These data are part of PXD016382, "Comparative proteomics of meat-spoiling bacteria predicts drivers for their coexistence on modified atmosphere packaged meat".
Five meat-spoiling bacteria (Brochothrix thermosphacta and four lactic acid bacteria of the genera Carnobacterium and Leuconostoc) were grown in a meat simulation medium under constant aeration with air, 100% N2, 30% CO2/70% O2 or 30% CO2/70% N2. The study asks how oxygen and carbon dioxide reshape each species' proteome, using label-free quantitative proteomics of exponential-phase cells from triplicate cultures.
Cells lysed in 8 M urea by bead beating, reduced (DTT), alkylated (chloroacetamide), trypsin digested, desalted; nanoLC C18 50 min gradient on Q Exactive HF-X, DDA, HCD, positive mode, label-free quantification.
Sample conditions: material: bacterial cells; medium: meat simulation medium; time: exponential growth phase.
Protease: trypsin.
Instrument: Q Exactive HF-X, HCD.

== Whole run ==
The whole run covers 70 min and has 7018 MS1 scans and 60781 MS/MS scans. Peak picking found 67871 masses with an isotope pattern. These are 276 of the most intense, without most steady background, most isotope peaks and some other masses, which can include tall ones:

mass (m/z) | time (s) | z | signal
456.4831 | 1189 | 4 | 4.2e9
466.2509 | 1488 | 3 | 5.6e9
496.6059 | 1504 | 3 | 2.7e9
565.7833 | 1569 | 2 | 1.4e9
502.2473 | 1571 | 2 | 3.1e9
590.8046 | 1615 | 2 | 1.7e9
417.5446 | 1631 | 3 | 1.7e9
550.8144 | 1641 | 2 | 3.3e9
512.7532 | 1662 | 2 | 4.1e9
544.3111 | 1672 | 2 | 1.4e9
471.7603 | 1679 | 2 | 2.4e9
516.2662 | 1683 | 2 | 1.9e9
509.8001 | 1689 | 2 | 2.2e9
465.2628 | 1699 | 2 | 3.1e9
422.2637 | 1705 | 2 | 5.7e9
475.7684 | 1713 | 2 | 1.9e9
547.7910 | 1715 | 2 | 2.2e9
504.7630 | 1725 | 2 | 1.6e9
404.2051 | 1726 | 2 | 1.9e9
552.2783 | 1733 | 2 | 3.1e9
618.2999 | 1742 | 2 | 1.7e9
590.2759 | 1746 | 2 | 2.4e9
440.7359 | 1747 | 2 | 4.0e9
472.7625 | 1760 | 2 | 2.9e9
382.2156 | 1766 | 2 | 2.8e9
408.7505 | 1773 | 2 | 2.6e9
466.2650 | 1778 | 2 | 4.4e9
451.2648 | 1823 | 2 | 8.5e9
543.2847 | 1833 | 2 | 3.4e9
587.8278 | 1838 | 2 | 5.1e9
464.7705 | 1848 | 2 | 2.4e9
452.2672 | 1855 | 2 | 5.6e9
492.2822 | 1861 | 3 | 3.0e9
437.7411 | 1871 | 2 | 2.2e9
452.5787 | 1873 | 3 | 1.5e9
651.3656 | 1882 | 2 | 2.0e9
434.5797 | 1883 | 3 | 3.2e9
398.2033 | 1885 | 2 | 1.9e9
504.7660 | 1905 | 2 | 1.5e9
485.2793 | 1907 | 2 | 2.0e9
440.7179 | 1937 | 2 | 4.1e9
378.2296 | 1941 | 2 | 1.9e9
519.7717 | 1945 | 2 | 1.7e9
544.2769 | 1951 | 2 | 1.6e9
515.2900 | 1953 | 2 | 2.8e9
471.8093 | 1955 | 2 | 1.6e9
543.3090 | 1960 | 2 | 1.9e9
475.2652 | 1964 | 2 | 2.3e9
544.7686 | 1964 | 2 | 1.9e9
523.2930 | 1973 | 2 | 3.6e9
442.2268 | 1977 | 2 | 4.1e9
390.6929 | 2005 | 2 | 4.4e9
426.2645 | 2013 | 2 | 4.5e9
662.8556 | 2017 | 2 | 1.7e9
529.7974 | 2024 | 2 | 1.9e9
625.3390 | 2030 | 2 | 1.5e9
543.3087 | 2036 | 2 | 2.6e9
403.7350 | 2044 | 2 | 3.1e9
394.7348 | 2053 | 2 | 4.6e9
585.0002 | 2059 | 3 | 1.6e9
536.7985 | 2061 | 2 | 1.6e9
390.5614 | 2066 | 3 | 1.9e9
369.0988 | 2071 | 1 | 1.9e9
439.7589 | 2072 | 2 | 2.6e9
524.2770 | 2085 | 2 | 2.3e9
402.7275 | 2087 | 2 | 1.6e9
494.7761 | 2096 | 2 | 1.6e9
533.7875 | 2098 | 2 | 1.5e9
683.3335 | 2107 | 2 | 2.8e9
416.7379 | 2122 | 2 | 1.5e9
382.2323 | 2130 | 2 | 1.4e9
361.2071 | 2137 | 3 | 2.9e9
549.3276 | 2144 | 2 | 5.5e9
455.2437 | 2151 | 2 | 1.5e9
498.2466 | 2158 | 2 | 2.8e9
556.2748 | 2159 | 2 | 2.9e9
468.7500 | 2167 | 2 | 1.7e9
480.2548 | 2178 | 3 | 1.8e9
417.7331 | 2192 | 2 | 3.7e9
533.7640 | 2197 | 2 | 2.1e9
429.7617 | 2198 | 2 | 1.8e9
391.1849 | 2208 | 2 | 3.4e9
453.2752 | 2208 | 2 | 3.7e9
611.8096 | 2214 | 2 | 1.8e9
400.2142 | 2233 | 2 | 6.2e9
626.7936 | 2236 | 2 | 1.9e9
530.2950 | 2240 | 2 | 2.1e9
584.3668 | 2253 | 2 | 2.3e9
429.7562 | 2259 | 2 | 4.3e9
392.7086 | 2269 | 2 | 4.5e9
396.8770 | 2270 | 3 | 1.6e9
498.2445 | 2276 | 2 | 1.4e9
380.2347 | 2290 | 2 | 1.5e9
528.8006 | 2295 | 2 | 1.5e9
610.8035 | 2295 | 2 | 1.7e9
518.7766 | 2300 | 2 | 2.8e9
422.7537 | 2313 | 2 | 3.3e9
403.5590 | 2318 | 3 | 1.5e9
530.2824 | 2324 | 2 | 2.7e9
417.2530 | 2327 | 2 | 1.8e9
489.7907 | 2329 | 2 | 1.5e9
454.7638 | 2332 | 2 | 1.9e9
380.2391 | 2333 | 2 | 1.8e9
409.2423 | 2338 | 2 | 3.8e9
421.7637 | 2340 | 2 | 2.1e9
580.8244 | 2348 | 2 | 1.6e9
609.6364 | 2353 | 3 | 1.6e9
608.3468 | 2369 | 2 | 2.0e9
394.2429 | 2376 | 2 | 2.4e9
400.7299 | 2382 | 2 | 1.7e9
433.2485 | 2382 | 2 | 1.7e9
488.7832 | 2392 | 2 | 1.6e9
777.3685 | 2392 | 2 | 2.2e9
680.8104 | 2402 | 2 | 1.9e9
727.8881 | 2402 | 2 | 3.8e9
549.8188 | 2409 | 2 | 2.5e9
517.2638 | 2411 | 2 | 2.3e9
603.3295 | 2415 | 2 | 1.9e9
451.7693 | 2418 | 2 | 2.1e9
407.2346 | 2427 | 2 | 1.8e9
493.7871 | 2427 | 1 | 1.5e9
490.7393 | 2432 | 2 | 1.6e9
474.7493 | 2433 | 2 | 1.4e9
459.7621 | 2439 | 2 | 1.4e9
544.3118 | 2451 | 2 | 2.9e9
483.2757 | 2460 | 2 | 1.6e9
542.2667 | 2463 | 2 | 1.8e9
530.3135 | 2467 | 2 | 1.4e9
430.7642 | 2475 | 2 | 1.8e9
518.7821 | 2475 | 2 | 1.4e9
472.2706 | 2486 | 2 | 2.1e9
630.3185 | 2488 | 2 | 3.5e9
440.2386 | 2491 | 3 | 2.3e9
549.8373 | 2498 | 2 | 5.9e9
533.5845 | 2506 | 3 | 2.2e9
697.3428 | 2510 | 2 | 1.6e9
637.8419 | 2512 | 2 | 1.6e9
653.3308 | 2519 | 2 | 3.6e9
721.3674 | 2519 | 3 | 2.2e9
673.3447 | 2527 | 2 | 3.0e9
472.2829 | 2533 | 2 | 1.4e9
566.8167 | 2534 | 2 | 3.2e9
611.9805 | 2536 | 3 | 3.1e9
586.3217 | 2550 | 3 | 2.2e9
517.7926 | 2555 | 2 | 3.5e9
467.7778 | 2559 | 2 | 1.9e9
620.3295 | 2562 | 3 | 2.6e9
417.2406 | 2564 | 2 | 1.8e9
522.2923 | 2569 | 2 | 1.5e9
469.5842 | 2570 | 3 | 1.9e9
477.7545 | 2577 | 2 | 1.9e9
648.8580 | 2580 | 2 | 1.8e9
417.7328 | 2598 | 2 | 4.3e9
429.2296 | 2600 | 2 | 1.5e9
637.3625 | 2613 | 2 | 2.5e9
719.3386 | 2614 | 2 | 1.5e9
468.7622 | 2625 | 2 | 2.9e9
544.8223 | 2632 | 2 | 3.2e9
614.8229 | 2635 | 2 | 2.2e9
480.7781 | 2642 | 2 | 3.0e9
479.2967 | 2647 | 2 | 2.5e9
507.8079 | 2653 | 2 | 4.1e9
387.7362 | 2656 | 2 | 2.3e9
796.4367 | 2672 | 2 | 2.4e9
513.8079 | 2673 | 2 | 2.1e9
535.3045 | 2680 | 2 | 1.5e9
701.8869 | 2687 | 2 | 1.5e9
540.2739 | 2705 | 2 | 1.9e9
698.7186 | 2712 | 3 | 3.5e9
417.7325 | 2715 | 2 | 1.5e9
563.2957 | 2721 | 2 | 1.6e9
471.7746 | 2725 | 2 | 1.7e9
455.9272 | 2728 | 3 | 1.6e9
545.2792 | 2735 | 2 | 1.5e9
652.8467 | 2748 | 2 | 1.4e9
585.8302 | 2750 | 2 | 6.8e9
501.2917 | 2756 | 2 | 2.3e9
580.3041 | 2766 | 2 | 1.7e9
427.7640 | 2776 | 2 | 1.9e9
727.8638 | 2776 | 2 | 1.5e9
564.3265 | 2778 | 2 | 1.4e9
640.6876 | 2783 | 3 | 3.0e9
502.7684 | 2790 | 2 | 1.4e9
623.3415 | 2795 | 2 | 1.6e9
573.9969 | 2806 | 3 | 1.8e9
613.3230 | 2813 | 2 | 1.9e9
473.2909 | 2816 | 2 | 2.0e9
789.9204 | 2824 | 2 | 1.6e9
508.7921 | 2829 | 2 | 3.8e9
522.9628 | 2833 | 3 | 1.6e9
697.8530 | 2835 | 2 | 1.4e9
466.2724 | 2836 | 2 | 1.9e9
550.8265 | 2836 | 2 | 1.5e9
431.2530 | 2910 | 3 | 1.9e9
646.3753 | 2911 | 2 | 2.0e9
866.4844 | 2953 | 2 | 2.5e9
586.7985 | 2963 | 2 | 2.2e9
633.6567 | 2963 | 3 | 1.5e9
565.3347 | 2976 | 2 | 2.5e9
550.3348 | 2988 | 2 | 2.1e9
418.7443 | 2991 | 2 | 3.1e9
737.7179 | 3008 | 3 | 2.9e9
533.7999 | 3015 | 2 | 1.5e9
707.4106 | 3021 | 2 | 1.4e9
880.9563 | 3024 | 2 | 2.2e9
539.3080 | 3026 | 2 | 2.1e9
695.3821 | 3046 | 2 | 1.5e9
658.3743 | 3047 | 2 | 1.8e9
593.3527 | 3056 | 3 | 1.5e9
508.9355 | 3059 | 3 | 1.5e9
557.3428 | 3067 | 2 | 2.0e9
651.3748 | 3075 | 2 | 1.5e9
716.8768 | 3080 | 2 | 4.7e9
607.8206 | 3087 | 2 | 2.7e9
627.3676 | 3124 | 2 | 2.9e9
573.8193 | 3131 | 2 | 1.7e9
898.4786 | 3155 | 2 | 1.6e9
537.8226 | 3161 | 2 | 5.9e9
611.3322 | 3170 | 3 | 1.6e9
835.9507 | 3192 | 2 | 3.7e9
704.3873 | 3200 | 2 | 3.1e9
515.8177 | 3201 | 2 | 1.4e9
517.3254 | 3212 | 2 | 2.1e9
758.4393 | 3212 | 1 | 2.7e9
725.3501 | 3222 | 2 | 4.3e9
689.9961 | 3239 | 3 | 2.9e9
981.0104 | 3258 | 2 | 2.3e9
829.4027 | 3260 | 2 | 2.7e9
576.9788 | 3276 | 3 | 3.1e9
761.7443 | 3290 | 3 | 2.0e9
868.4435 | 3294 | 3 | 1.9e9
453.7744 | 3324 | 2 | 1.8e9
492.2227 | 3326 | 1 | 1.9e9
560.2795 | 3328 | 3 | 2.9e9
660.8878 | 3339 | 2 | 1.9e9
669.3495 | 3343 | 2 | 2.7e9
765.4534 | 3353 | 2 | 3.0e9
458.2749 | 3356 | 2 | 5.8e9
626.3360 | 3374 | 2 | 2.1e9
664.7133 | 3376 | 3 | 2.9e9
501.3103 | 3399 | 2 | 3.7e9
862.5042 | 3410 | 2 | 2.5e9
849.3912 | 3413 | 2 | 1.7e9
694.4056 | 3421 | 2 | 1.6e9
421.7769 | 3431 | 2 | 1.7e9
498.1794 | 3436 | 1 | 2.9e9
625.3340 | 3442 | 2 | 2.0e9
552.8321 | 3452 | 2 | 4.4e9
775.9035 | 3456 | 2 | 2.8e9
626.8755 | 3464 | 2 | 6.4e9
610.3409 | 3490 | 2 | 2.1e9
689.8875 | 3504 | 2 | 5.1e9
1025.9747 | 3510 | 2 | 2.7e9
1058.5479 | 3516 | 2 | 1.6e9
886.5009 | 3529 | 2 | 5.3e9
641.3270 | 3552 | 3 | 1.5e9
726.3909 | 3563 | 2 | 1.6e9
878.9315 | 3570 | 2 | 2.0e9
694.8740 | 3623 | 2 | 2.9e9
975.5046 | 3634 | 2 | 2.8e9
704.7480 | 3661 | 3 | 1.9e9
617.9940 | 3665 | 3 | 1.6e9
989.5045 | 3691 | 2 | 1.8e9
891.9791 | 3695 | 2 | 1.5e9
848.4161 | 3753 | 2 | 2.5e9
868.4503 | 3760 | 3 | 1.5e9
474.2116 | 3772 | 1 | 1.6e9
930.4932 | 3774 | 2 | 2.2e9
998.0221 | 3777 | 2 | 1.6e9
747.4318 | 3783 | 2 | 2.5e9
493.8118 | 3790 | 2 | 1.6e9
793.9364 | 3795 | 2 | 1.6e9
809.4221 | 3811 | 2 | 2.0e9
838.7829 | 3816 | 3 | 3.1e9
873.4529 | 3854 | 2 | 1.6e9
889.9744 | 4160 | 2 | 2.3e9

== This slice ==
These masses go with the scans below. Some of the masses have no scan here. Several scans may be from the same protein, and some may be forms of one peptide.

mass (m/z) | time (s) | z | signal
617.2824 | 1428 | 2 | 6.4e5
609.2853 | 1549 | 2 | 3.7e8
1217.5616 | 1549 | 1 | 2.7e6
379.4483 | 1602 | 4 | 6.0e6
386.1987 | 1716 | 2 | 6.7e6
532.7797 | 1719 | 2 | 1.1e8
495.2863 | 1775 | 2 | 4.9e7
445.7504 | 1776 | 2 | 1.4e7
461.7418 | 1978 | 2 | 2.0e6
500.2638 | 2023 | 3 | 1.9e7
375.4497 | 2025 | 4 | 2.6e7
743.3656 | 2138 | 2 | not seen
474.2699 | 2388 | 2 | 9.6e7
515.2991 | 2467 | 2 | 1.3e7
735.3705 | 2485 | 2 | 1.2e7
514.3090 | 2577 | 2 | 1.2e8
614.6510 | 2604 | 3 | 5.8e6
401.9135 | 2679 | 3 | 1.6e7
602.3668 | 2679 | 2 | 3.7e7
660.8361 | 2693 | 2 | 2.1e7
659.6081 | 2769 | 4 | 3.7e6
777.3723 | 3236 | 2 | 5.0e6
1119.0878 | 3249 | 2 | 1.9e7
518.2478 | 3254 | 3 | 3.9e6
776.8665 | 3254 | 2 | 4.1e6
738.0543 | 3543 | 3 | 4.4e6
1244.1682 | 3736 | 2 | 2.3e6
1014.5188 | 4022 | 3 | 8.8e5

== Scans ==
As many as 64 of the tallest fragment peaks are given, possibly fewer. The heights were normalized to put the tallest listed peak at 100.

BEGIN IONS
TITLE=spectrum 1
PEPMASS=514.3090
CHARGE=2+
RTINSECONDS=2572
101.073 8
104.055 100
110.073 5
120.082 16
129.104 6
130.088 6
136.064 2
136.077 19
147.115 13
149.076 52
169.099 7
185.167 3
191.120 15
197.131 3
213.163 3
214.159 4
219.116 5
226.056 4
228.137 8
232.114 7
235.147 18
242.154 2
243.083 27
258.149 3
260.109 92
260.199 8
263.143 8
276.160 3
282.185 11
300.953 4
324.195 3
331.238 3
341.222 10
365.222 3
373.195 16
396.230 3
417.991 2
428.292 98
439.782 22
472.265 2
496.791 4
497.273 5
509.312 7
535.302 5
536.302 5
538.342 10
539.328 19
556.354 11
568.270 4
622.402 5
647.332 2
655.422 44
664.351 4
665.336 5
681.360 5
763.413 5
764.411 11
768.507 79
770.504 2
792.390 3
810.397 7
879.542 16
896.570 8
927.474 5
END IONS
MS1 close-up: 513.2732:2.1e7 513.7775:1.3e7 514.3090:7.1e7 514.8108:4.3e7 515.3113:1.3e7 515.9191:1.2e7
Peptide call: MQIVQPALK - very high, 99%
Fragment annotation: 104.055 M immonium | 428.292 y4 | 260.109 b2 | 768.507 y7 | 655.422 y6 | 243.083 b2-NH3 | 539.328 y5-NH3 | 879.542 y8-NH3 | 373.195 b3 | 147.115 y1 | 556.354 y5 | 282.185 int(PAL) | 341.222 int(QIV) | 896.570 y8 | 260.199 y2 | 228.137 int(VQ) | 101.073 Q immonium | 169.099 int(PA) | 232.114 a2 | 129.104 y1-H2O | 130.088 y1-NH3 | 214.159 int(QI-CO) | 396.230 int(VQPA) | 331.238 y3 | 185.167 int(IV-CO) | 213.163 int(IV) | 242.154 int(QI) | 472.265 b4

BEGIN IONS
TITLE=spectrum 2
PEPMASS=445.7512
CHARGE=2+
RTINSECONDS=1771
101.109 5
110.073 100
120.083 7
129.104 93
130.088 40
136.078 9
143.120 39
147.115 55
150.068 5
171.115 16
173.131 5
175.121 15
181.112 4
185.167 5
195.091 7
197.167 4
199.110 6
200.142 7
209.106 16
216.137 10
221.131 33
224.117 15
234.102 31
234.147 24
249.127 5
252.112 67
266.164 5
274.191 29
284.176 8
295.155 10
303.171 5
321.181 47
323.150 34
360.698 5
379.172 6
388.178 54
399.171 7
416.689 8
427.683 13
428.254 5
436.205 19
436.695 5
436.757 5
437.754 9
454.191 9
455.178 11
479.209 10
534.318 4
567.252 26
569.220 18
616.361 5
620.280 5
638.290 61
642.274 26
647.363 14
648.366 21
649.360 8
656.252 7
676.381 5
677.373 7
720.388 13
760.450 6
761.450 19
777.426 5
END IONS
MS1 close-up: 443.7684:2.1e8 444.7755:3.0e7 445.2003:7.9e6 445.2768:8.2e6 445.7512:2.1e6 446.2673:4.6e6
Peptide call: GLADHLHK - high, 95%
Fragment annotation: 110.073 H immonium | 129.104 y1-H2O | 147.115 y1 | 130.088 y1-NH3 | 143.120 a2 | 171.115 b2 | 720.388 y6 | 284.176 y2 | 101.109 K immonium | 266.164 y2-H2O | 360.698 y6++ | 534.318 y4

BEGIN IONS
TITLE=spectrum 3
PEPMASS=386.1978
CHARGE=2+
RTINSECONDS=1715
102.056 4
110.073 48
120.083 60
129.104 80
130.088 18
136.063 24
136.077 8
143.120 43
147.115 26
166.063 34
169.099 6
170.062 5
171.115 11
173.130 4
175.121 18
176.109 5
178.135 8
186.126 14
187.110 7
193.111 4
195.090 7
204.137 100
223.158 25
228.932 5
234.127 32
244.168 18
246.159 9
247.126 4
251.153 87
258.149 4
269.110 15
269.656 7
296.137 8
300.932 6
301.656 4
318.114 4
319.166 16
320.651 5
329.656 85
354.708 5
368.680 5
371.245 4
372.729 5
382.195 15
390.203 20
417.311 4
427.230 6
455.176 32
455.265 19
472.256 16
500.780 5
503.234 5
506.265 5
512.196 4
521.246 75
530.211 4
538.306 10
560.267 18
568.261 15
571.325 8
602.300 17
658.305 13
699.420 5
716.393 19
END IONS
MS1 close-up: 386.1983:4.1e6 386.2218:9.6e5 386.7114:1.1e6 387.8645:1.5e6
Peptide call: LHMADGK - very high, 99%
Fragment annotation: 204.137 y2 | 251.153 b2 | 329.656 y6++ | 129.104 y1-H2O | 521.246 y5 | 110.073 H immonium | 455.176 int(HMAD) | 147.115 y1 | 223.158 a2 | 390.203 y4 | 130.088 y1-NH3 | 319.166 y3 | 269.110 int(HM) | 568.261 b5 | 382.195 b3 | 186.126 y2-H2O | 658.305 y6 | 187.110 y2-NH3 | 503.234 y5-H2O | 320.651 y6-H2O++ | 318.114 int(MAD)

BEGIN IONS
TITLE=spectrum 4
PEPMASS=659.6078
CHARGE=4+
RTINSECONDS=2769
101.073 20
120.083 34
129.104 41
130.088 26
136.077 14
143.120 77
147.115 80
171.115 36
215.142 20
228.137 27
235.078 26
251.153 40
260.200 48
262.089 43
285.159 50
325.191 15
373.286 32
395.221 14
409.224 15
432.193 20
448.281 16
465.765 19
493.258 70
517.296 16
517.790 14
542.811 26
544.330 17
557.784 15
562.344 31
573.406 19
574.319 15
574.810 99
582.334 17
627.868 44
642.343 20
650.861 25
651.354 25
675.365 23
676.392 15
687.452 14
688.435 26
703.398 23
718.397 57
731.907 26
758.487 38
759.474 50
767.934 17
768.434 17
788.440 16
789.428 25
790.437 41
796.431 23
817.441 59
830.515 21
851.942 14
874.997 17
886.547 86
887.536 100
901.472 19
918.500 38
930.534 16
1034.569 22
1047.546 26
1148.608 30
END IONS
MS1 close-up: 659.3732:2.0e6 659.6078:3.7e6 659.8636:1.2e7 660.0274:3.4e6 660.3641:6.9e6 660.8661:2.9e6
Peptide call: IHPLTPEQQELADLKQENYQLK - high, 90%
Fragment annotation: 147.115 y1 | 260.200 y2 | 129.104 y1-H2O | 251.153 b2 | 562.344 b5 | 130.088 y1-NH3 | 731.907 y12++ | 796.431 y13++ | 675.365 y11++ | 101.073 Q immonium | 544.330 b5-H2O | 582.334 y9++ | 788.440 b7 | 136.077 Y immonium | 851.942 y14-NH3++

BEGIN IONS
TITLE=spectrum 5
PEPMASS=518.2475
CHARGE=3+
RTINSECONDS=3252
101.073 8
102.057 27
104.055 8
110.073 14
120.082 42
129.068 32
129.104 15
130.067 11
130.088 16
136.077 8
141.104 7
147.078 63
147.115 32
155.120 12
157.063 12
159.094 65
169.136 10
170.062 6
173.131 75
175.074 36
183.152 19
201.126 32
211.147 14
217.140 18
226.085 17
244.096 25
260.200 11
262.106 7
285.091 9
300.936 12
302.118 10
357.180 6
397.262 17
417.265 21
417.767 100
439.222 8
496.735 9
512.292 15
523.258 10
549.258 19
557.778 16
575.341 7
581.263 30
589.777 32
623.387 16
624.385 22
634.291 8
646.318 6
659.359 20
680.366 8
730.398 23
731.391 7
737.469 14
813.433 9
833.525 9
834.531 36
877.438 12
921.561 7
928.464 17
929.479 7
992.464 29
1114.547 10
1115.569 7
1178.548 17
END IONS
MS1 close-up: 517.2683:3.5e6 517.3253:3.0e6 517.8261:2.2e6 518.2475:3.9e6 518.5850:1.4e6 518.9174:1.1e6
Peptide call: SSSIWDM(ox)AFDHLK - very high, 99%
Fragment annotation: 173.131 int(SI-CO) | 159.094 W immonium | 147.078 a2 | 120.082 F immonium | 175.074 b2 | 201.126 int(SI) | 589.777 y9++ | 147.115 y1 | 581.263 y9-NH3++ | 992.464 y8 | 244.096 b3-H2O | 730.398 y6 | 659.359 y5 | 928.464 y8-CH4SO | 1178.548 y9 | 397.262 y3 | 130.088 y1-NH3 | 557.778 y9-CH4SO++ | 512.292 y4 | 129.104 y1-H2O | 110.073 H immonium | 877.438 y7 | 157.063 b2-H2O | 260.200 y2 | 302.118 int(WD) | 1114.547 y9-CH4SO | 496.735 y8++ | 813.433 y7-CH4SO | 439.222 y7++ | 104.055 M immonium | 262.106 b3 | 646.318 y10++ | 357.180 b4-H2O

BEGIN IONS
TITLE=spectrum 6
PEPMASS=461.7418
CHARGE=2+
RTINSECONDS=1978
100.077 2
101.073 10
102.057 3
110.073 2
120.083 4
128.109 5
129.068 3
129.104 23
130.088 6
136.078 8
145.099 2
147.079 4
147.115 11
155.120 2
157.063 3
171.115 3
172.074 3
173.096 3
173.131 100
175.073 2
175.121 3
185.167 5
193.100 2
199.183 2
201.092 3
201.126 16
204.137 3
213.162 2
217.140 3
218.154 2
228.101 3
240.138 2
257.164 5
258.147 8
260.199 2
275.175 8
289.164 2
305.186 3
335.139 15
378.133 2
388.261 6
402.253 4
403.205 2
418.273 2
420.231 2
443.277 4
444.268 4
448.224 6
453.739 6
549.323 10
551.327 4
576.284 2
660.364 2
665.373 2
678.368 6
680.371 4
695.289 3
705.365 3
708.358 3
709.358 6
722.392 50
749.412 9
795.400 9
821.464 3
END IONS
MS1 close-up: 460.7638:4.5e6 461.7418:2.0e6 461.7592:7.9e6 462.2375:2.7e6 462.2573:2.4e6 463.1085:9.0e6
Peptide call: QENYQLK - high, 85% / another sequence or form - very low, 15%
Fragment annotation: 129.104 y1-H2O | 147.115 y1 | 101.073 a1 | 136.078 Y immonium | 130.088 y1-NH3 | 388.261 y3 | 551.327 y4 | 102.057 E immonium | 665.373 y5 | 260.199 y2
Probably co-isolated: KDFDLTGK (2+, m/z 462.25): 204.137 y2 | 305.186 y3 | 418.273 y4 | 680.371 y6 | 795.400 y7

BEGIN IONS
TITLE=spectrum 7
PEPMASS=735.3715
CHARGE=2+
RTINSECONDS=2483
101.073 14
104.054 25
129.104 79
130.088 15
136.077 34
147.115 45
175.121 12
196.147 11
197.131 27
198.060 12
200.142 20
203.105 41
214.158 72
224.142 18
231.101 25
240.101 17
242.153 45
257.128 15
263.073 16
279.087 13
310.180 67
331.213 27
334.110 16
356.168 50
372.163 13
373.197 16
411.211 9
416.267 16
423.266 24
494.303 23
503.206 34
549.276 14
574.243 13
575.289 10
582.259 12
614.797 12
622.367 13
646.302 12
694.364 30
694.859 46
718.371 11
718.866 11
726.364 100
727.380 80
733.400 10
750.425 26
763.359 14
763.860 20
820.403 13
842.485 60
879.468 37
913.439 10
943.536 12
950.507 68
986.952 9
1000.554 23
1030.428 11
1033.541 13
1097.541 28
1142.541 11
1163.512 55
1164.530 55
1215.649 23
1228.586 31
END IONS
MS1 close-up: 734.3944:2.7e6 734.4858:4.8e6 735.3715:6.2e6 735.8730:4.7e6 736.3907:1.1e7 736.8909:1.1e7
Peptide call: QLMM(ox)AEQQALYK - very high, 99%
Fragment annotation: 726.364 precursor-H2O++ | 129.104 y1-H2O | 214.158 a2 | 950.507 y8 | 310.180 y2 | 356.168 b3-NH3 | 242.153 b2 | 147.115 y1 | 879.468 y7 | 136.077 Y immonium | 503.206 b4-NH3 | 1228.586 y10 | 1097.541 y9 | 750.425 y6 | 104.054 M immonium | 423.266 y3 | 494.303 y4 | 224.142 b2-H2O | 373.197 b3 | 130.088 y1-NH3 | 257.128 int(QQ) | 101.073 a1 | 549.276 y9++ | 574.243 b5-NH3 | 279.087 int(MM(ox)) | 622.367 y5 | 1033.541 y9-CH4SO | 614.797 y10++ | 1142.541 b10-H2O | 733.400 y6-NH3

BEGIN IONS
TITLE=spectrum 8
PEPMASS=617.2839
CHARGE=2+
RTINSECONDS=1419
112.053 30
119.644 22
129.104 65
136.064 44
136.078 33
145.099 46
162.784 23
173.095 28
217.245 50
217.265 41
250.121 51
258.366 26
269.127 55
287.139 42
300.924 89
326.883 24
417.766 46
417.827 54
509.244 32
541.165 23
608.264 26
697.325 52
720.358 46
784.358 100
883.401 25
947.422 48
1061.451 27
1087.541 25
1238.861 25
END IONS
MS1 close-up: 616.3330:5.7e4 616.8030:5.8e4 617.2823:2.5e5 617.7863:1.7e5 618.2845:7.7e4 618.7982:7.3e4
Peptide call: ATNYSSTTM(ox)NK - very high, 99%
Fragment annotation: 784.358 y7 | 129.104 y1-H2O | 269.127 b3-H2O | 697.325 y6 | 947.422 y8 | 145.099 a2 | 720.358 y7-CH4SO | 287.139 b3 | 136.078 Y immonium | 509.244 y4 | 173.095 b2

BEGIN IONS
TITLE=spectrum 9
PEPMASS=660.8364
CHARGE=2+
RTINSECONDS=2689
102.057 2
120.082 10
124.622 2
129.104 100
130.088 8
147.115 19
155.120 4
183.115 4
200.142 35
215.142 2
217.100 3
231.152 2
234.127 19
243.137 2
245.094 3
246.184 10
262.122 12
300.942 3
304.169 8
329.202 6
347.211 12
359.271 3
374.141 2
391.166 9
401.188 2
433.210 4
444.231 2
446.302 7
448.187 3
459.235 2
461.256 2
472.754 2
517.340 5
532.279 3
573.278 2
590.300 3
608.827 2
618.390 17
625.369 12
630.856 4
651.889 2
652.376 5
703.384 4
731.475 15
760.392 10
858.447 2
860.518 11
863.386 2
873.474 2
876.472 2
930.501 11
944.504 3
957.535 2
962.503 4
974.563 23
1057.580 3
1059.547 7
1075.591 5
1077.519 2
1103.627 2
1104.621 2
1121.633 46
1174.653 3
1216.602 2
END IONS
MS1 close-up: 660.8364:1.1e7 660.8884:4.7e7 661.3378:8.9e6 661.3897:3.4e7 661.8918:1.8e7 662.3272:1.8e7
Peptide call: NFEGIVEVNGDK - very high, 99%
Fragment annotation: 129.104 y1-H2O | 234.127 a2 | 147.115 y1 | 262.122 b2 | 930.501 y9 | 120.082 F immonium | 760.392 y7 | 391.166 b3 | 130.088 y1-NH3 | 1059.547 y10 | 433.210 y4 | 532.279 y5 | 245.094 b2-NH3 | 448.187 b4 | 374.141 b3-NH3 | 873.474 y8 | 102.057 E immonium
Probably co-isolated: AKFNEITASLVK (2+, m/z 660.89): 200.142 b2 | 246.184 y2 | 347.211 b3 | 359.271 y3 | 446.302 y4 | 461.256 b4 | 517.340 y5 | 590.300 b5 | 618.390 y6 | 703.384 b6 | 731.475 y7 | 860.518 y8 | 962.503 b9 | 974.563 y9 | 1075.591 b10 | 1121.633 y10 | 1174.653 b11

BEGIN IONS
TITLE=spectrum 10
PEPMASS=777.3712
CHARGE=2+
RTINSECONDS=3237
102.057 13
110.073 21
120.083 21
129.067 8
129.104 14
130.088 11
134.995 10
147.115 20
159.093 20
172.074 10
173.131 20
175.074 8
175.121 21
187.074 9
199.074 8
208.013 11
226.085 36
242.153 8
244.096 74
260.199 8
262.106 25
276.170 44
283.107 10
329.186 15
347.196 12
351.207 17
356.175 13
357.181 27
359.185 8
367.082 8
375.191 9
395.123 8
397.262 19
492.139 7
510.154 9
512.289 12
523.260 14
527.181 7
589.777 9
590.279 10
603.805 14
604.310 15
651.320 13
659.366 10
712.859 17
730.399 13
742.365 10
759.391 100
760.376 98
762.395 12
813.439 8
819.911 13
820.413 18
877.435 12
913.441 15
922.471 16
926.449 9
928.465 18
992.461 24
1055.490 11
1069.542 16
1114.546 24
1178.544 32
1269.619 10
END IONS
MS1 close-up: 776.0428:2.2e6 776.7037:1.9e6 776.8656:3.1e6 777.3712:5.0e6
Peptide call: SSSIWDM(ox)AFDHLK selected as M+1 - very high, 99%
Fragment annotation: 244.096 b3-H2O | 1178.544 y9 | 357.181 b4-H2O | 262.106 b3 | 1114.546 y9-CH4SO | 992.461 y8 | 110.073 H immonium | 120.083 F immonium | 147.115 y1 | 159.093 W immonium | 397.262 y3 | 928.465 y8-CH4SO | 129.104 y1-H2O | 730.399 y6 | 877.435 y7 | 347.196 a4 | 512.289 y4 | 130.088 y1-NH3 | 590.279 y9++ 13C | 659.366 y5 | 375.191 b4 | 589.777 y9++ | 260.199 y2 | 813.439 y7-CH4SO | 175.074 b2

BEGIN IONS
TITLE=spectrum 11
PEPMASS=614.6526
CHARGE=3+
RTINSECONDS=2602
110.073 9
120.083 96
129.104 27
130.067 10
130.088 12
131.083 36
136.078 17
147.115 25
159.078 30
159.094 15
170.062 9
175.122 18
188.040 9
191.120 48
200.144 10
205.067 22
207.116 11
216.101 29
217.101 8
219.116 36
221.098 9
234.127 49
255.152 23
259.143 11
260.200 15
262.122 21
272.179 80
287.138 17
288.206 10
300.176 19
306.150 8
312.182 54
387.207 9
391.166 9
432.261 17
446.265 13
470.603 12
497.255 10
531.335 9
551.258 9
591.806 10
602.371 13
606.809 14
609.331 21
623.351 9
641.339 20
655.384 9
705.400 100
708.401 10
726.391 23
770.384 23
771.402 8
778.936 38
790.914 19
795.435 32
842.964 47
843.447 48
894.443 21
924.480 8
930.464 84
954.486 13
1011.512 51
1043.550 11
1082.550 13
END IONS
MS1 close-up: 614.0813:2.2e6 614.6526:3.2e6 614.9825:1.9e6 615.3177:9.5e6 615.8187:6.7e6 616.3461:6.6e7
Relative to scan 9, this peptide measures about 521.28 Da heavier. Shared peaks include that scan's b2 and b3. Shifted by that mass: that scan's y4 to 954.486 (y8 here).
Peptide call: NFEGIVEVNGDKLDHR - high, 90%
Fragment annotation: 120.083 F immonium | 312.182 y2 | 234.127 a2 | 726.391 y13++ | 262.122 b2 | 641.339 y11++ | 790.914 y14++ | 175.122 y1 | 954.486 y8 | 591.806 y10++ | 110.073 H immonium | 391.166 b3

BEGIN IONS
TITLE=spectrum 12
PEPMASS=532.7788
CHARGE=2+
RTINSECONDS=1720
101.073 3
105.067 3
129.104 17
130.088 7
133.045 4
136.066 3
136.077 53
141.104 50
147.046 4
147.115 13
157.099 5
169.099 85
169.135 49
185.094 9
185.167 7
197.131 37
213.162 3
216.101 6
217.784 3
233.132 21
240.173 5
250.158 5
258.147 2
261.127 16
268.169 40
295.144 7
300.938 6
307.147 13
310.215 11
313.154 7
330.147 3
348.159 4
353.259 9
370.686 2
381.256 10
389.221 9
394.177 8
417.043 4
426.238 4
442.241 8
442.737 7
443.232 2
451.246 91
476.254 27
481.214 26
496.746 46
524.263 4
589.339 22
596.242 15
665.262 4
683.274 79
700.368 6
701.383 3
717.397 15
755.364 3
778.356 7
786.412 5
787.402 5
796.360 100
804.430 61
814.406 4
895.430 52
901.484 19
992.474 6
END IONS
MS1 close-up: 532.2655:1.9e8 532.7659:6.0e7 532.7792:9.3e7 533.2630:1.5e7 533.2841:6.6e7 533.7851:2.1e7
Peptide call: YPSQLSGGQK - very high, 99%
Fragment annotation: 451.246 y9++ | 804.430 y8 | 136.077 Y immonium | 476.254 y5 | 589.339 y6 | 233.132 a2 | 901.484 y9 | 129.104 y1-H2O | 261.127 b2 | 717.397 y7 | 147.115 y1 | 389.221 y4 | 442.241 y9-H2O++ | 313.154 int(PSQ) | 442.737 y9-NH3++ | 130.088 y1-NH3 | 295.144 int(PSQ-H2O) | 700.368 y7-NH3 | 786.412 y8-H2O | 787.402 y8-NH3 | 348.159 b3 | 524.263 precursor-NH3++ | 426.238 int(PSQL) | 101.073 Q immonium | 330.147 b3-H2O | 258.147 y2-NH3

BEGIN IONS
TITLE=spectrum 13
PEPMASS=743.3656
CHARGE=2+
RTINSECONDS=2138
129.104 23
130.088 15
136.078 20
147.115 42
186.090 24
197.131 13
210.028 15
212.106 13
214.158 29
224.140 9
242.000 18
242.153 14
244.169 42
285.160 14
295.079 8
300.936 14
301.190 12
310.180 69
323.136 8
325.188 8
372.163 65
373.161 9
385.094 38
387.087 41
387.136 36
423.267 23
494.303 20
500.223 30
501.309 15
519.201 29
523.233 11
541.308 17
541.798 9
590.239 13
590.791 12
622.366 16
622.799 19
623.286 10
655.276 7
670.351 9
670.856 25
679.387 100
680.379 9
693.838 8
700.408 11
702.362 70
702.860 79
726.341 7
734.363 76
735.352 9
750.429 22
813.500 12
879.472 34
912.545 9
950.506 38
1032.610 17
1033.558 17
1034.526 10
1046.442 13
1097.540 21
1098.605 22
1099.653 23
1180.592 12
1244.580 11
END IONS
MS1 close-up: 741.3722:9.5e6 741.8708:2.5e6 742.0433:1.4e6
Relative to scan 7, this peptide measures about 15.99 Da heavier. Recurring here: that scan's y2, y3, y4, y5, y6, y7, y8 and y9. Moved by the same mass, divided by the ion's charge: scan 7's y10 to 1244.580, y10++ to 622.799.
Peptide call: QLM(ox)M(ox)AEQQALYK - very high, 99%
Fragment annotation: 734.363 precursor-H2O++ | 310.180 y2 | 372.163 b3-NH3 | 147.115 y1 | 950.506 y8 | 879.472 y7 | 214.158 a2 | 519.201 b4-NH3 | 423.267 y3 | 129.104 y1-H2O | 750.429 y6 | 1097.540 y9 | 136.078 Y immonium | 494.303 y4 | 622.799 y10++ | 622.366 y5 | 130.088 y1-NH3 | 242.153 b2 | 1046.442 b9-NH3 | 590.239 b5-NH3 | 590.791 y10-CH4SO++ | 1244.580 y10 | 224.140 b2-H2O

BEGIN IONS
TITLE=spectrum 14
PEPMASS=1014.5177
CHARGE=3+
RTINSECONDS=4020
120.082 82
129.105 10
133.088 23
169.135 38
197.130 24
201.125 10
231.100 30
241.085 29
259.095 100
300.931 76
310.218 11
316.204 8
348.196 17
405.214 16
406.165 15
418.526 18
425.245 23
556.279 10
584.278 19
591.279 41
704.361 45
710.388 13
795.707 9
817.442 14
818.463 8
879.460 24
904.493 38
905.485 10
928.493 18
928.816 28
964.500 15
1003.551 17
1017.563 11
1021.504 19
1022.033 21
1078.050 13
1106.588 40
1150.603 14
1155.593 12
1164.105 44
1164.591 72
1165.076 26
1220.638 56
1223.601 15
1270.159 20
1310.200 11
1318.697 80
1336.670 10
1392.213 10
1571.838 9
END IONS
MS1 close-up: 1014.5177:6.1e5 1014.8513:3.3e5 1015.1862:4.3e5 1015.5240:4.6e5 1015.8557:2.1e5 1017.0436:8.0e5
Peptide call: EEFPVLN(deam)GIDLSFDKGEFVSILGESGGGK - high, 85% / another sequence or form - very low, 15%
Fragment annotation: 259.095 b2 | 120.082 F immonium | 1318.697 y26++ | 1220.638 y24++ | 704.361 y8 | 591.279 y7 | 1106.588 y22++ | 904.493 y10 | 169.135 int(PV-CO) | 231.100 a2 | 241.085 b2-H2O | 197.130 int(PV) | 879.460 y26+++ | 425.245 int(PVLN(deam)) | 1270.159 y25++ | 584.278 b5-H2O | 1021.504 y20++ | 348.196 int(LSF) | 1003.551 y11 | 405.214 y5 | 406.165 b3 | 1150.603 y12 | 817.442 y9 | 1078.050 y21++ | 1336.670 y14 | 1392.213 y27++ | 201.125 int(LS) | 129.105 y1-H2O

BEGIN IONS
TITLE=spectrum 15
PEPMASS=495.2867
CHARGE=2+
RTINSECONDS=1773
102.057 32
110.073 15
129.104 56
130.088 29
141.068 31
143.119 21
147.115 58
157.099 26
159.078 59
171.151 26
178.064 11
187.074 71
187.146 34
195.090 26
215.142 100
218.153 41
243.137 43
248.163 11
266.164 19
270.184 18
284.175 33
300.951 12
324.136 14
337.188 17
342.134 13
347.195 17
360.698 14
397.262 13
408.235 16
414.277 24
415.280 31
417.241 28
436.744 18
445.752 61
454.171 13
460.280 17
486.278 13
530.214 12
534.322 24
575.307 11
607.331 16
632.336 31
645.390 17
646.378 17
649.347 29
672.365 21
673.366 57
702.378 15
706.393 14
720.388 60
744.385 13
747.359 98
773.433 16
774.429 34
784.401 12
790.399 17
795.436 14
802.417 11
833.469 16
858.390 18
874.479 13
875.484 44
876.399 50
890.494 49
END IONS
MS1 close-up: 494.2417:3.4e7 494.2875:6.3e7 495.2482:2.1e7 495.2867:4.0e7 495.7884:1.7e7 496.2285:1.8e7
Against scan 2, the neutral mass is about 99.07 Da heavier. Shared peaks include that scan's y1, y2, y4, y6 and y6++. Moved by the same mass: scan 2's b2 to 270.184 (b3 here).
Peptide call: VGLADHLHK - very high, 99%
Fragment annotation: 445.752 y8++ | 720.388 y6 | 147.115 y1 | 129.104 a2 | 890.494 y8 | 284.175 y2 | 130.088 y1-NH3 | 649.347 y5 | 417.241 y7++ | 157.099 b2 | 534.322 y4 | 266.164 y2-H2O | 436.744 y8-H2O++ | 270.184 b3 | 833.469 y7 | 408.235 y7-H2O++ | 702.378 y6-H2O | 110.073 H immonium | 360.698 y6++ | 706.393 b7 | 324.136 int(ADH) | 486.278 precursor-H2O++ | 397.262 y3 | 575.307 b6-H2O
Probably co-isolated: IEDGDIEAK (2+, m/z 495.25): 218.153 y2 | 243.137 b2 | 347.195 y3 | 460.280 y4 | 530.214 b5 | 632.336 y6 | 747.359 y7

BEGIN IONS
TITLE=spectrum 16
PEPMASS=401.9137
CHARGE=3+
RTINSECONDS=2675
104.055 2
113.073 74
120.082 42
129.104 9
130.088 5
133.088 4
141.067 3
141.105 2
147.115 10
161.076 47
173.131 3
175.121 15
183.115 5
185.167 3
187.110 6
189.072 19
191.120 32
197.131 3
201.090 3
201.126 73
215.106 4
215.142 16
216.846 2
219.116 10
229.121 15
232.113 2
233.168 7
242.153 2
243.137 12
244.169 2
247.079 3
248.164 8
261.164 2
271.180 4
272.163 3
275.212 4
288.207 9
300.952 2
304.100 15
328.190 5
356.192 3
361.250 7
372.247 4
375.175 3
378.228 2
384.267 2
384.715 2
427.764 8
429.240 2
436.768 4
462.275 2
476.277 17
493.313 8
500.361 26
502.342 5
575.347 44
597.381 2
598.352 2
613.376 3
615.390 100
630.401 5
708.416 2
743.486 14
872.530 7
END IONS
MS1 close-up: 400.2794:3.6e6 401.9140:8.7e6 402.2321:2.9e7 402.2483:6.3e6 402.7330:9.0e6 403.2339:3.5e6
Peptide call: AFLELQNIKK - very high, 99%
Fragment annotation: 120.082 F immonium | 191.120 a2 | 743.486 y6 | 147.115 y1 | 219.116 b2 | 129.104 y1-H2O | 427.764 y7-H2O++ | 493.313 y8++ | 872.530 y7 | 130.088 y1-NH3 | 630.401 y5 | 502.342 y4 | 372.247 y6++ | 275.212 y2 | 436.768 y7++ | 613.376 y5-NH3

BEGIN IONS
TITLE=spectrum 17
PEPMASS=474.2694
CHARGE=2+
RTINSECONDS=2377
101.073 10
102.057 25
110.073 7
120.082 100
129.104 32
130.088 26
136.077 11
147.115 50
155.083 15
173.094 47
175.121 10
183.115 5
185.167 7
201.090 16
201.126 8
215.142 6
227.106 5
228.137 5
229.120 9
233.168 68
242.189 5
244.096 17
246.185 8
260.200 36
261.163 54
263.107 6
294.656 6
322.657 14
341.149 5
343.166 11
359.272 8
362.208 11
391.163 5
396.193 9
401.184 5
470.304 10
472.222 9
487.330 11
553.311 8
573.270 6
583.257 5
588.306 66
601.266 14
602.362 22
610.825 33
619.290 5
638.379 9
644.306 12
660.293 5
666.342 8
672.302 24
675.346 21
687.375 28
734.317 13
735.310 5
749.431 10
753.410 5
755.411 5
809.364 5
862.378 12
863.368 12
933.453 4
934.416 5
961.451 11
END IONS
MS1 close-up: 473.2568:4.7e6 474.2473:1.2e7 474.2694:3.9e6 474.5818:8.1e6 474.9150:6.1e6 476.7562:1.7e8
Peptide call: FLVPENTK - very high, 98%
Fragment annotation: 120.082 F immonium | 233.168 a2 | 588.306 y5 | 261.163 b2 | 147.115 y1 | 129.104 y1-H2O | 687.375 y6 | 130.088 y1-NH3 | 102.057 E immonium | 362.208 y3 | 294.656 y5++ | 341.149 int(PEN)
Probably co-isolated: AEDREAFDQVIK (3+, m/z 474.25): 201.090 b2 | 260.200 y2 | 359.272 y3 | 472.222 b4 | 487.330 y4 | 601.266 b5 | 602.362 y5 | 672.302 b6 | 749.431 y6

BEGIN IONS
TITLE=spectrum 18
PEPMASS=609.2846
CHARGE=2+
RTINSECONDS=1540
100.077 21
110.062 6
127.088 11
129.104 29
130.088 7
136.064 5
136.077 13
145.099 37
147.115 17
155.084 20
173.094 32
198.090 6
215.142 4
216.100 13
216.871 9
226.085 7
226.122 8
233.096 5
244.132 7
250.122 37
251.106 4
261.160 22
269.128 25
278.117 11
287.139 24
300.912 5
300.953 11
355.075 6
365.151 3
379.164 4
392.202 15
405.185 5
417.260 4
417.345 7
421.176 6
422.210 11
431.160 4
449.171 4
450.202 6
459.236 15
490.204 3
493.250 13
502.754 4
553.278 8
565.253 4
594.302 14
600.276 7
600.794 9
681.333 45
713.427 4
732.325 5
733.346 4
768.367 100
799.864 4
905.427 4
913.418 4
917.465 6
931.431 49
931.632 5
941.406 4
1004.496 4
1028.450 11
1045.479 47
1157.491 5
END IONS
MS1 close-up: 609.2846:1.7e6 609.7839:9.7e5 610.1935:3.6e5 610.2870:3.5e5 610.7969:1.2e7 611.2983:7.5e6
Against scan 8, the neutral mass is about 16.00 Da lighter. Shared peaks include scan 8's b2 and b3. Shifted by that mass: that scan's y4 to 493.250, y6 to 681.333, y7 to 768.367, y8 to 931.431.
Peptide call: ATNYSSTTMNK - very high, 99%
Fragment annotation: 768.367 y7 | 931.431 y8 | 1045.479 y9 | 681.333 y6 | 250.122 int(NY-CO) | 145.099 a2 | 173.094 b2 | 129.104 y1-H2O | 269.128 b3-H2O | 287.139 b3 | 261.160 y2 | 155.084 b2-H2O | 147.115 y1 | 392.202 y3 | 594.302 y5 | 136.077 Y immonium | 493.250 y4 | 216.100 int(TN) | 422.210 a4 | 278.117 int(NY) | 1028.450 y9-NH3 | 600.276 precursor-H2O++ | 130.088 y1-NH3 | 244.132 y2-NH3 | 198.090 int(TN-H2O) | 450.202 b4 | 233.096 int(YS-H2O) | 565.253 y10-NH3++ | 913.418 y8-H2O | 251.106 int(YS) | 379.164 int(TNY) | 365.151 int(NYS)

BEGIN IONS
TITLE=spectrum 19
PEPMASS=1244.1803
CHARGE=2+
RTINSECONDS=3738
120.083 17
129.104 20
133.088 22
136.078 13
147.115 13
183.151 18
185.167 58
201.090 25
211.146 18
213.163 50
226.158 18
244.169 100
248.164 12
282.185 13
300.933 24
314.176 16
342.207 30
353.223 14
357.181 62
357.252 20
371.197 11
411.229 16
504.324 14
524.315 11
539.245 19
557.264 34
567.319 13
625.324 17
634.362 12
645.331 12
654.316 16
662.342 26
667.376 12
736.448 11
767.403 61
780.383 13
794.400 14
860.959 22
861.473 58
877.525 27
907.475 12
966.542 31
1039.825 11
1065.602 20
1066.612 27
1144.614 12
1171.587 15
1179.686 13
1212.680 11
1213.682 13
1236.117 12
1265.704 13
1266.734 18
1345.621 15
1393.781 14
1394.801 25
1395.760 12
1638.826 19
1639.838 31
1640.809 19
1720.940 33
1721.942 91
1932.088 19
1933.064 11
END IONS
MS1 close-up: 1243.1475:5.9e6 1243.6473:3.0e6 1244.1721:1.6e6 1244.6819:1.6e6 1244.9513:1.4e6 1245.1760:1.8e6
Peptide call: AEIGADPLPTEGASISTPLYFIPK - high, 90%
Fragment annotation: 244.169 y2 | 357.181 int(IGAD) | 767.403 b8 | 557.264 b6 | 1720.940 y16 | 877.525 y7 | 201.090 b2 | 860.959 y16++ | 1065.602 y9 | 357.252 y3 | 129.104 y1-H2O | 539.245 b6-H2O | 226.158 y2-H2O | 120.083 F immonium | 654.316 b7 | 314.176 b3 | 1393.781 y13 | 504.324 y4 | 147.115 y1 | 136.078 Y immonium | 371.197 b4

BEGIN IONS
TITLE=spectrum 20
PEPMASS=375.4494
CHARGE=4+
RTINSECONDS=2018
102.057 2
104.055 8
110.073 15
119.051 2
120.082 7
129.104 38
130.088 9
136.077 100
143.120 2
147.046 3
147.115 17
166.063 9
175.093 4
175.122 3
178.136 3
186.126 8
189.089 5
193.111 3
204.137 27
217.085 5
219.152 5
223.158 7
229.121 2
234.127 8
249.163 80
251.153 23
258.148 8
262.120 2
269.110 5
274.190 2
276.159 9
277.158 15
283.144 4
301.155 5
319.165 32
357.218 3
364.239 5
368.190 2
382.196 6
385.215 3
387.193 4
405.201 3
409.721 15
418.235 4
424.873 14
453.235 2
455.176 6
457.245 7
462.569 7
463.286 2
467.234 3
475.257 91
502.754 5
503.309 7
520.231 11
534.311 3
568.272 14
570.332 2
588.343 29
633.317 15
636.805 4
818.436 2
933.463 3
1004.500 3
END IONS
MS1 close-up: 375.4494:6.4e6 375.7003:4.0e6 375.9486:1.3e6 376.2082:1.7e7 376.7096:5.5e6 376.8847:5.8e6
Peptide call: ILHMADGKIDEEK - very high, 99%
Fragment annotation: 129.104 y1-H2O | 147.115 y1 | 110.073 H immonium | 409.721 y7++ | 633.317 y5 | 568.272 y10++ | 424.873 y11+++ | 520.231 y4 | 130.088 y1-NH3 | 276.159 y2 | 104.055 M immonium | 258.148 y2-H2O | 462.569 y12+++ | 382.196 int(LHM) | 455.176 int(HMAD) | 301.155 int(DGK) | 502.754 y9++ | 364.239 b3 | 387.193 y3-H2O | 636.805 y11++ | 405.201 y3 | 467.234 y8++ | 1004.500 y9 | 357.218 int(KID) | 933.463 y8 | 102.057 E immonium | 818.436 y7 | 453.235 int(LHMA)

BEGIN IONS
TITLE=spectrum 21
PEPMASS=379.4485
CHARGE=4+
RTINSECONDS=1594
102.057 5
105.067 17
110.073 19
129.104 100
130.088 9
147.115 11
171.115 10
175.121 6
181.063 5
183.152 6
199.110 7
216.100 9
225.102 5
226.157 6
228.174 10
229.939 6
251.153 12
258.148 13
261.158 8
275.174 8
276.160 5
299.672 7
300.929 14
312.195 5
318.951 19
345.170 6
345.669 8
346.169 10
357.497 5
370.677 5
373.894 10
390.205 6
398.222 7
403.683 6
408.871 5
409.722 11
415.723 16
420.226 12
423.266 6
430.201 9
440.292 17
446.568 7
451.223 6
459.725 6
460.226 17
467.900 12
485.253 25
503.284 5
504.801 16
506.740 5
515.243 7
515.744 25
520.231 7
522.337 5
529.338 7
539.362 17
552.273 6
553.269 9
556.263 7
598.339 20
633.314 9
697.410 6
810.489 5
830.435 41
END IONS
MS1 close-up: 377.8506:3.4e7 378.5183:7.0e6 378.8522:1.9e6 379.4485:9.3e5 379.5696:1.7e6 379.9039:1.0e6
Against scan 20, this peptide measures about 16.00 Da heavier. The peaks in common include scan 20's y1, y2, y4, y5 and y7++. Moved by the same mass, divided by the ion's charge: that scan's y11+++ to 430.201, y12+++ to 467.900.
Peptide call: ILHM(ox)ADGKIDEEK - high, 90%
Fragment annotation: 129.104 y1-H2O | 110.073 H immonium | 258.148 y2-H2O | 467.900 y12+++ | 147.115 y1 | 409.722 y7++ | 633.314 y5 | 430.201 y11+++ | 130.088 y1-NH3 | 520.231 y4 | 276.160 y2 | 102.057 E immonium
Probably co-isolated: KPTLVLSHNK (3+, m/z 379.57): 226.157 b2 | 261.158 y2 | 398.222 y3 | 440.292 b4 | 485.253 y4 | 539.362 b5 | 598.339 y5 | 697.410 y6 | 810.489 y7

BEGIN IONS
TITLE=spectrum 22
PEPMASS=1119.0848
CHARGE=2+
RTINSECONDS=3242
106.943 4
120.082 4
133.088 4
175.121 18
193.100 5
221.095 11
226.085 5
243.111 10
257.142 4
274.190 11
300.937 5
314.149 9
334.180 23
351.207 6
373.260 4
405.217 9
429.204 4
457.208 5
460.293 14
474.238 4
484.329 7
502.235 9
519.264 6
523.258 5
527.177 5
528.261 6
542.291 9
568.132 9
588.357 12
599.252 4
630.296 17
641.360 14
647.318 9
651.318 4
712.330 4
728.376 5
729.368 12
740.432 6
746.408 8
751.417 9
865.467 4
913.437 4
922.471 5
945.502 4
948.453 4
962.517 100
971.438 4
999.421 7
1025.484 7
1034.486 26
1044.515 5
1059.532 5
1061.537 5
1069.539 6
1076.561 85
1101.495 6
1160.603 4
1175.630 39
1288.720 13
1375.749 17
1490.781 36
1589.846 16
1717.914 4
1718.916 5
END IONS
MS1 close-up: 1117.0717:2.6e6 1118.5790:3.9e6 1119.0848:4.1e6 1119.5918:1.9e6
Peptide call: GYIANQVDSLVNPNYQSVVR selected as M+1 - very high, 99%
Fragment annotation: 962.517 y8 | 1076.561 y9 | 1175.630 y10 | 1490.781 y13 | 334.180 b3 | 175.121 y1 | 1375.749 y12 | 630.296 b6-NH3 | 1589.846 y14 | 460.293 y4 | 1288.720 y11 | 588.357 y5 | 729.368 b7-NH3 | 221.095 b2 | 274.190 y2 | 243.111 int(NQ) | 647.318 b6 | 405.217 b4 | 751.417 y6 | 314.149 int(ANQ) | 502.235 b5-NH3 | 519.264 b5 | 1061.537 b10 | 728.376 b7-H2O | 457.208 int(NQVD) | 1044.515 b10-NH3 | 1718.916 y15 13C | 193.100 a2 | 1059.532 y9-NH3 | 948.453 b9 | 1160.603 b11 | 865.467 y7 | 1717.914 y15 | 373.260 y3

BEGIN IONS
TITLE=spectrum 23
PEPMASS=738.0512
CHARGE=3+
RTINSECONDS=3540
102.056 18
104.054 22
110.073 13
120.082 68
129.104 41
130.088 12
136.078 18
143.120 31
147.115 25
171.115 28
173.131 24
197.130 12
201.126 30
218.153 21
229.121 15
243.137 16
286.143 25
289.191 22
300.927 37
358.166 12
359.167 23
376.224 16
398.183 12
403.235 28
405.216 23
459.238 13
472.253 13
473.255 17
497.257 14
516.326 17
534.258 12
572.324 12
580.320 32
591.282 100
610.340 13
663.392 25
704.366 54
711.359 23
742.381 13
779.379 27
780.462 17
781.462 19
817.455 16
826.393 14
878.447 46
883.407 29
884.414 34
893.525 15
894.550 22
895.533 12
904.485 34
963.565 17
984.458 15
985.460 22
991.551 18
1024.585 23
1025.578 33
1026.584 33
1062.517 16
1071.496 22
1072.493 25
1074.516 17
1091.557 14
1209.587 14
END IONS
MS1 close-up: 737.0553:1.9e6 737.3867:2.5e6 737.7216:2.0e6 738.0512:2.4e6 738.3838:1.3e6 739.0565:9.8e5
Relative to scan 14, this peptide measures about 829.40 Da lighter. The peaks in common include that scan's y5, y7, y8, y9 and y10.
Peptide call: GIDLSFDKGEFVSILGESGGGK - very high, 99%
Fragment annotation: 591.282 y7 | 120.082 F immonium | 704.366 y8 | 129.104 y1-H2O | 904.485 y10 | 143.120 a2 | 171.115 b2 | 286.143 b3 | 147.115 y1 | 405.216 y5 | 102.056 E immonium | 817.455 y9 | 1062.517 b10 | 1209.587 b11 | 534.258 y6 | 130.088 y1-NH3

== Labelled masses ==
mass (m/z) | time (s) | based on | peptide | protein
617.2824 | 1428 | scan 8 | ATNYSSTTM(ox)NK | ATP-binding cassette domain-containing protein (A0AB35FXN7)
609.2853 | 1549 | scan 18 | ATNYSSTTMNK | ATP-binding cassette domain-containing protein (A0AB35FXN7)
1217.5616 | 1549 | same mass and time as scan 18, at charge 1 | ATNYSSTTMNK | ATP-binding cassette domain-containing protein (A0AB35FXN7)
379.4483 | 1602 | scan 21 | ILHM(ox)ADGKIDEEK | ATP-binding cassette domain-containing protein (A0AB35FXN7)
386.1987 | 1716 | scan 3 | LHMADGK | ATP-binding cassette domain-containing protein (A0AB35FXN7)
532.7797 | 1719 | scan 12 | YPSQLSGGQK | ATP-binding cassette domain-containing protein (A0AB35FXN7)
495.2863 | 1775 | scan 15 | VGLADHLHK | ATP-binding cassette domain-containing protein (A0AB35FXN7)
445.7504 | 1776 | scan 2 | GLADHLHK | ATP-binding cassette domain-containing protein (A0AB35FXN7)
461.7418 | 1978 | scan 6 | QENYQLK | Transposase (A0AB35G105)
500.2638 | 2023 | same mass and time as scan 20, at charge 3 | ILHMADGKIDEEK | ATP-binding cassette domain-containing protein (A0AB35FXN7)
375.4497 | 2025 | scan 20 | ILHMADGKIDEEK | ATP-binding cassette domain-containing protein (A0AB35FXN7)
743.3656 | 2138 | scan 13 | QLM(ox)M(ox)AEQQALYK | yidC
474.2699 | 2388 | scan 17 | FLVPENTK | ATP-binding cassette domain-containing protein (A0AB35FXN7)
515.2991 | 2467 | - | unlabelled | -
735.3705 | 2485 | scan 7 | QLMM(ox)AEQQALYK | yidC
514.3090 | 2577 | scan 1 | MQIVQPALK | yidC
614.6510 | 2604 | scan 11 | NFEGIVEVNGDKLDHR | ATP-binding cassette domain-containing protein (A0AB35FXN7)
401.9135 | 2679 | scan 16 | AFLELQNIKK | ATP-binding cassette domain-containing protein (A0AB35FXN7)
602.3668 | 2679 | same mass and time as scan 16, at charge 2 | AFLELQNIKK | ATP-binding cassette domain-containing protein (A0AB35FXN7)
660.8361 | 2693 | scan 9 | NFEGIVEVNGDK | ATP-binding cassette domain-containing protein (A0AB35FXN7)
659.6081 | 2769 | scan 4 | IHPLTPEQQELADLKQENYQLK | Transposase (A0AB35G105)
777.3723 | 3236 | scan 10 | SSSIWDM(ox)AFDHLK selected as M+1 | ATP-binding cassette domain-containing protein (A0AB35FXN7)
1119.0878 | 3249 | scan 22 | GYIANQVDSLVNPNYQSVVR selected as M+1 | ATP-binding cassette domain-containing protein (A0AB35FXN7)
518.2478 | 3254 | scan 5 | SSSIWDM(ox)AFDHLK | ATP-binding cassette domain-containing protein (A0AB35FXN7)
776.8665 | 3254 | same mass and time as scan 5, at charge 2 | SSSIWDM(ox)AFDHLK | ATP-binding cassette domain-containing protein (A0AB35FXN7)
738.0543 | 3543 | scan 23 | GIDLSFDKGEFVSILGESGGGK | ATP-binding cassette domain-containing protein (A0AB35FXN7)
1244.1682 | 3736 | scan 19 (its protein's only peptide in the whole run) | AEIGADPLPTEGASISTPLYFIPK | DUF6287 domain-containing protein (A0AB35G0L5) (rests on one peptide)
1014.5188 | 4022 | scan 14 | EEFPVLN(deam)GIDLSFDKGEFVSILGESGGGK | ATP-binding cassette domain-containing protein (A0AB35FXN7)

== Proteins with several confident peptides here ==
- Scans 1, 7 and 13: 2 peptides of Membrane protein insertase YidC (yidC, A0AB35FYU8). These scans cover residues 94-102 and 117-128 of its 279 residues.
- Scans 2, 3, 5, 8, 9, 10, 11, 12, 14, 15, 16, 17, 18, 20, 21, 22 and 23: 14 peptides of ATP-binding cassette domain-containing protein (KII88_01770, A0AB35FXN7). These scans cover residues 2-11, 18-46, 59-74, 131-149, 212-224, 230-237, 246-258, 290-309 and 331-341 of its 660 residues.
- Scans 4 and 6: 2 peptides of Transposase (KII88_07790, A0AB35G105). These scans cover residues 123-144 of its 167 residues.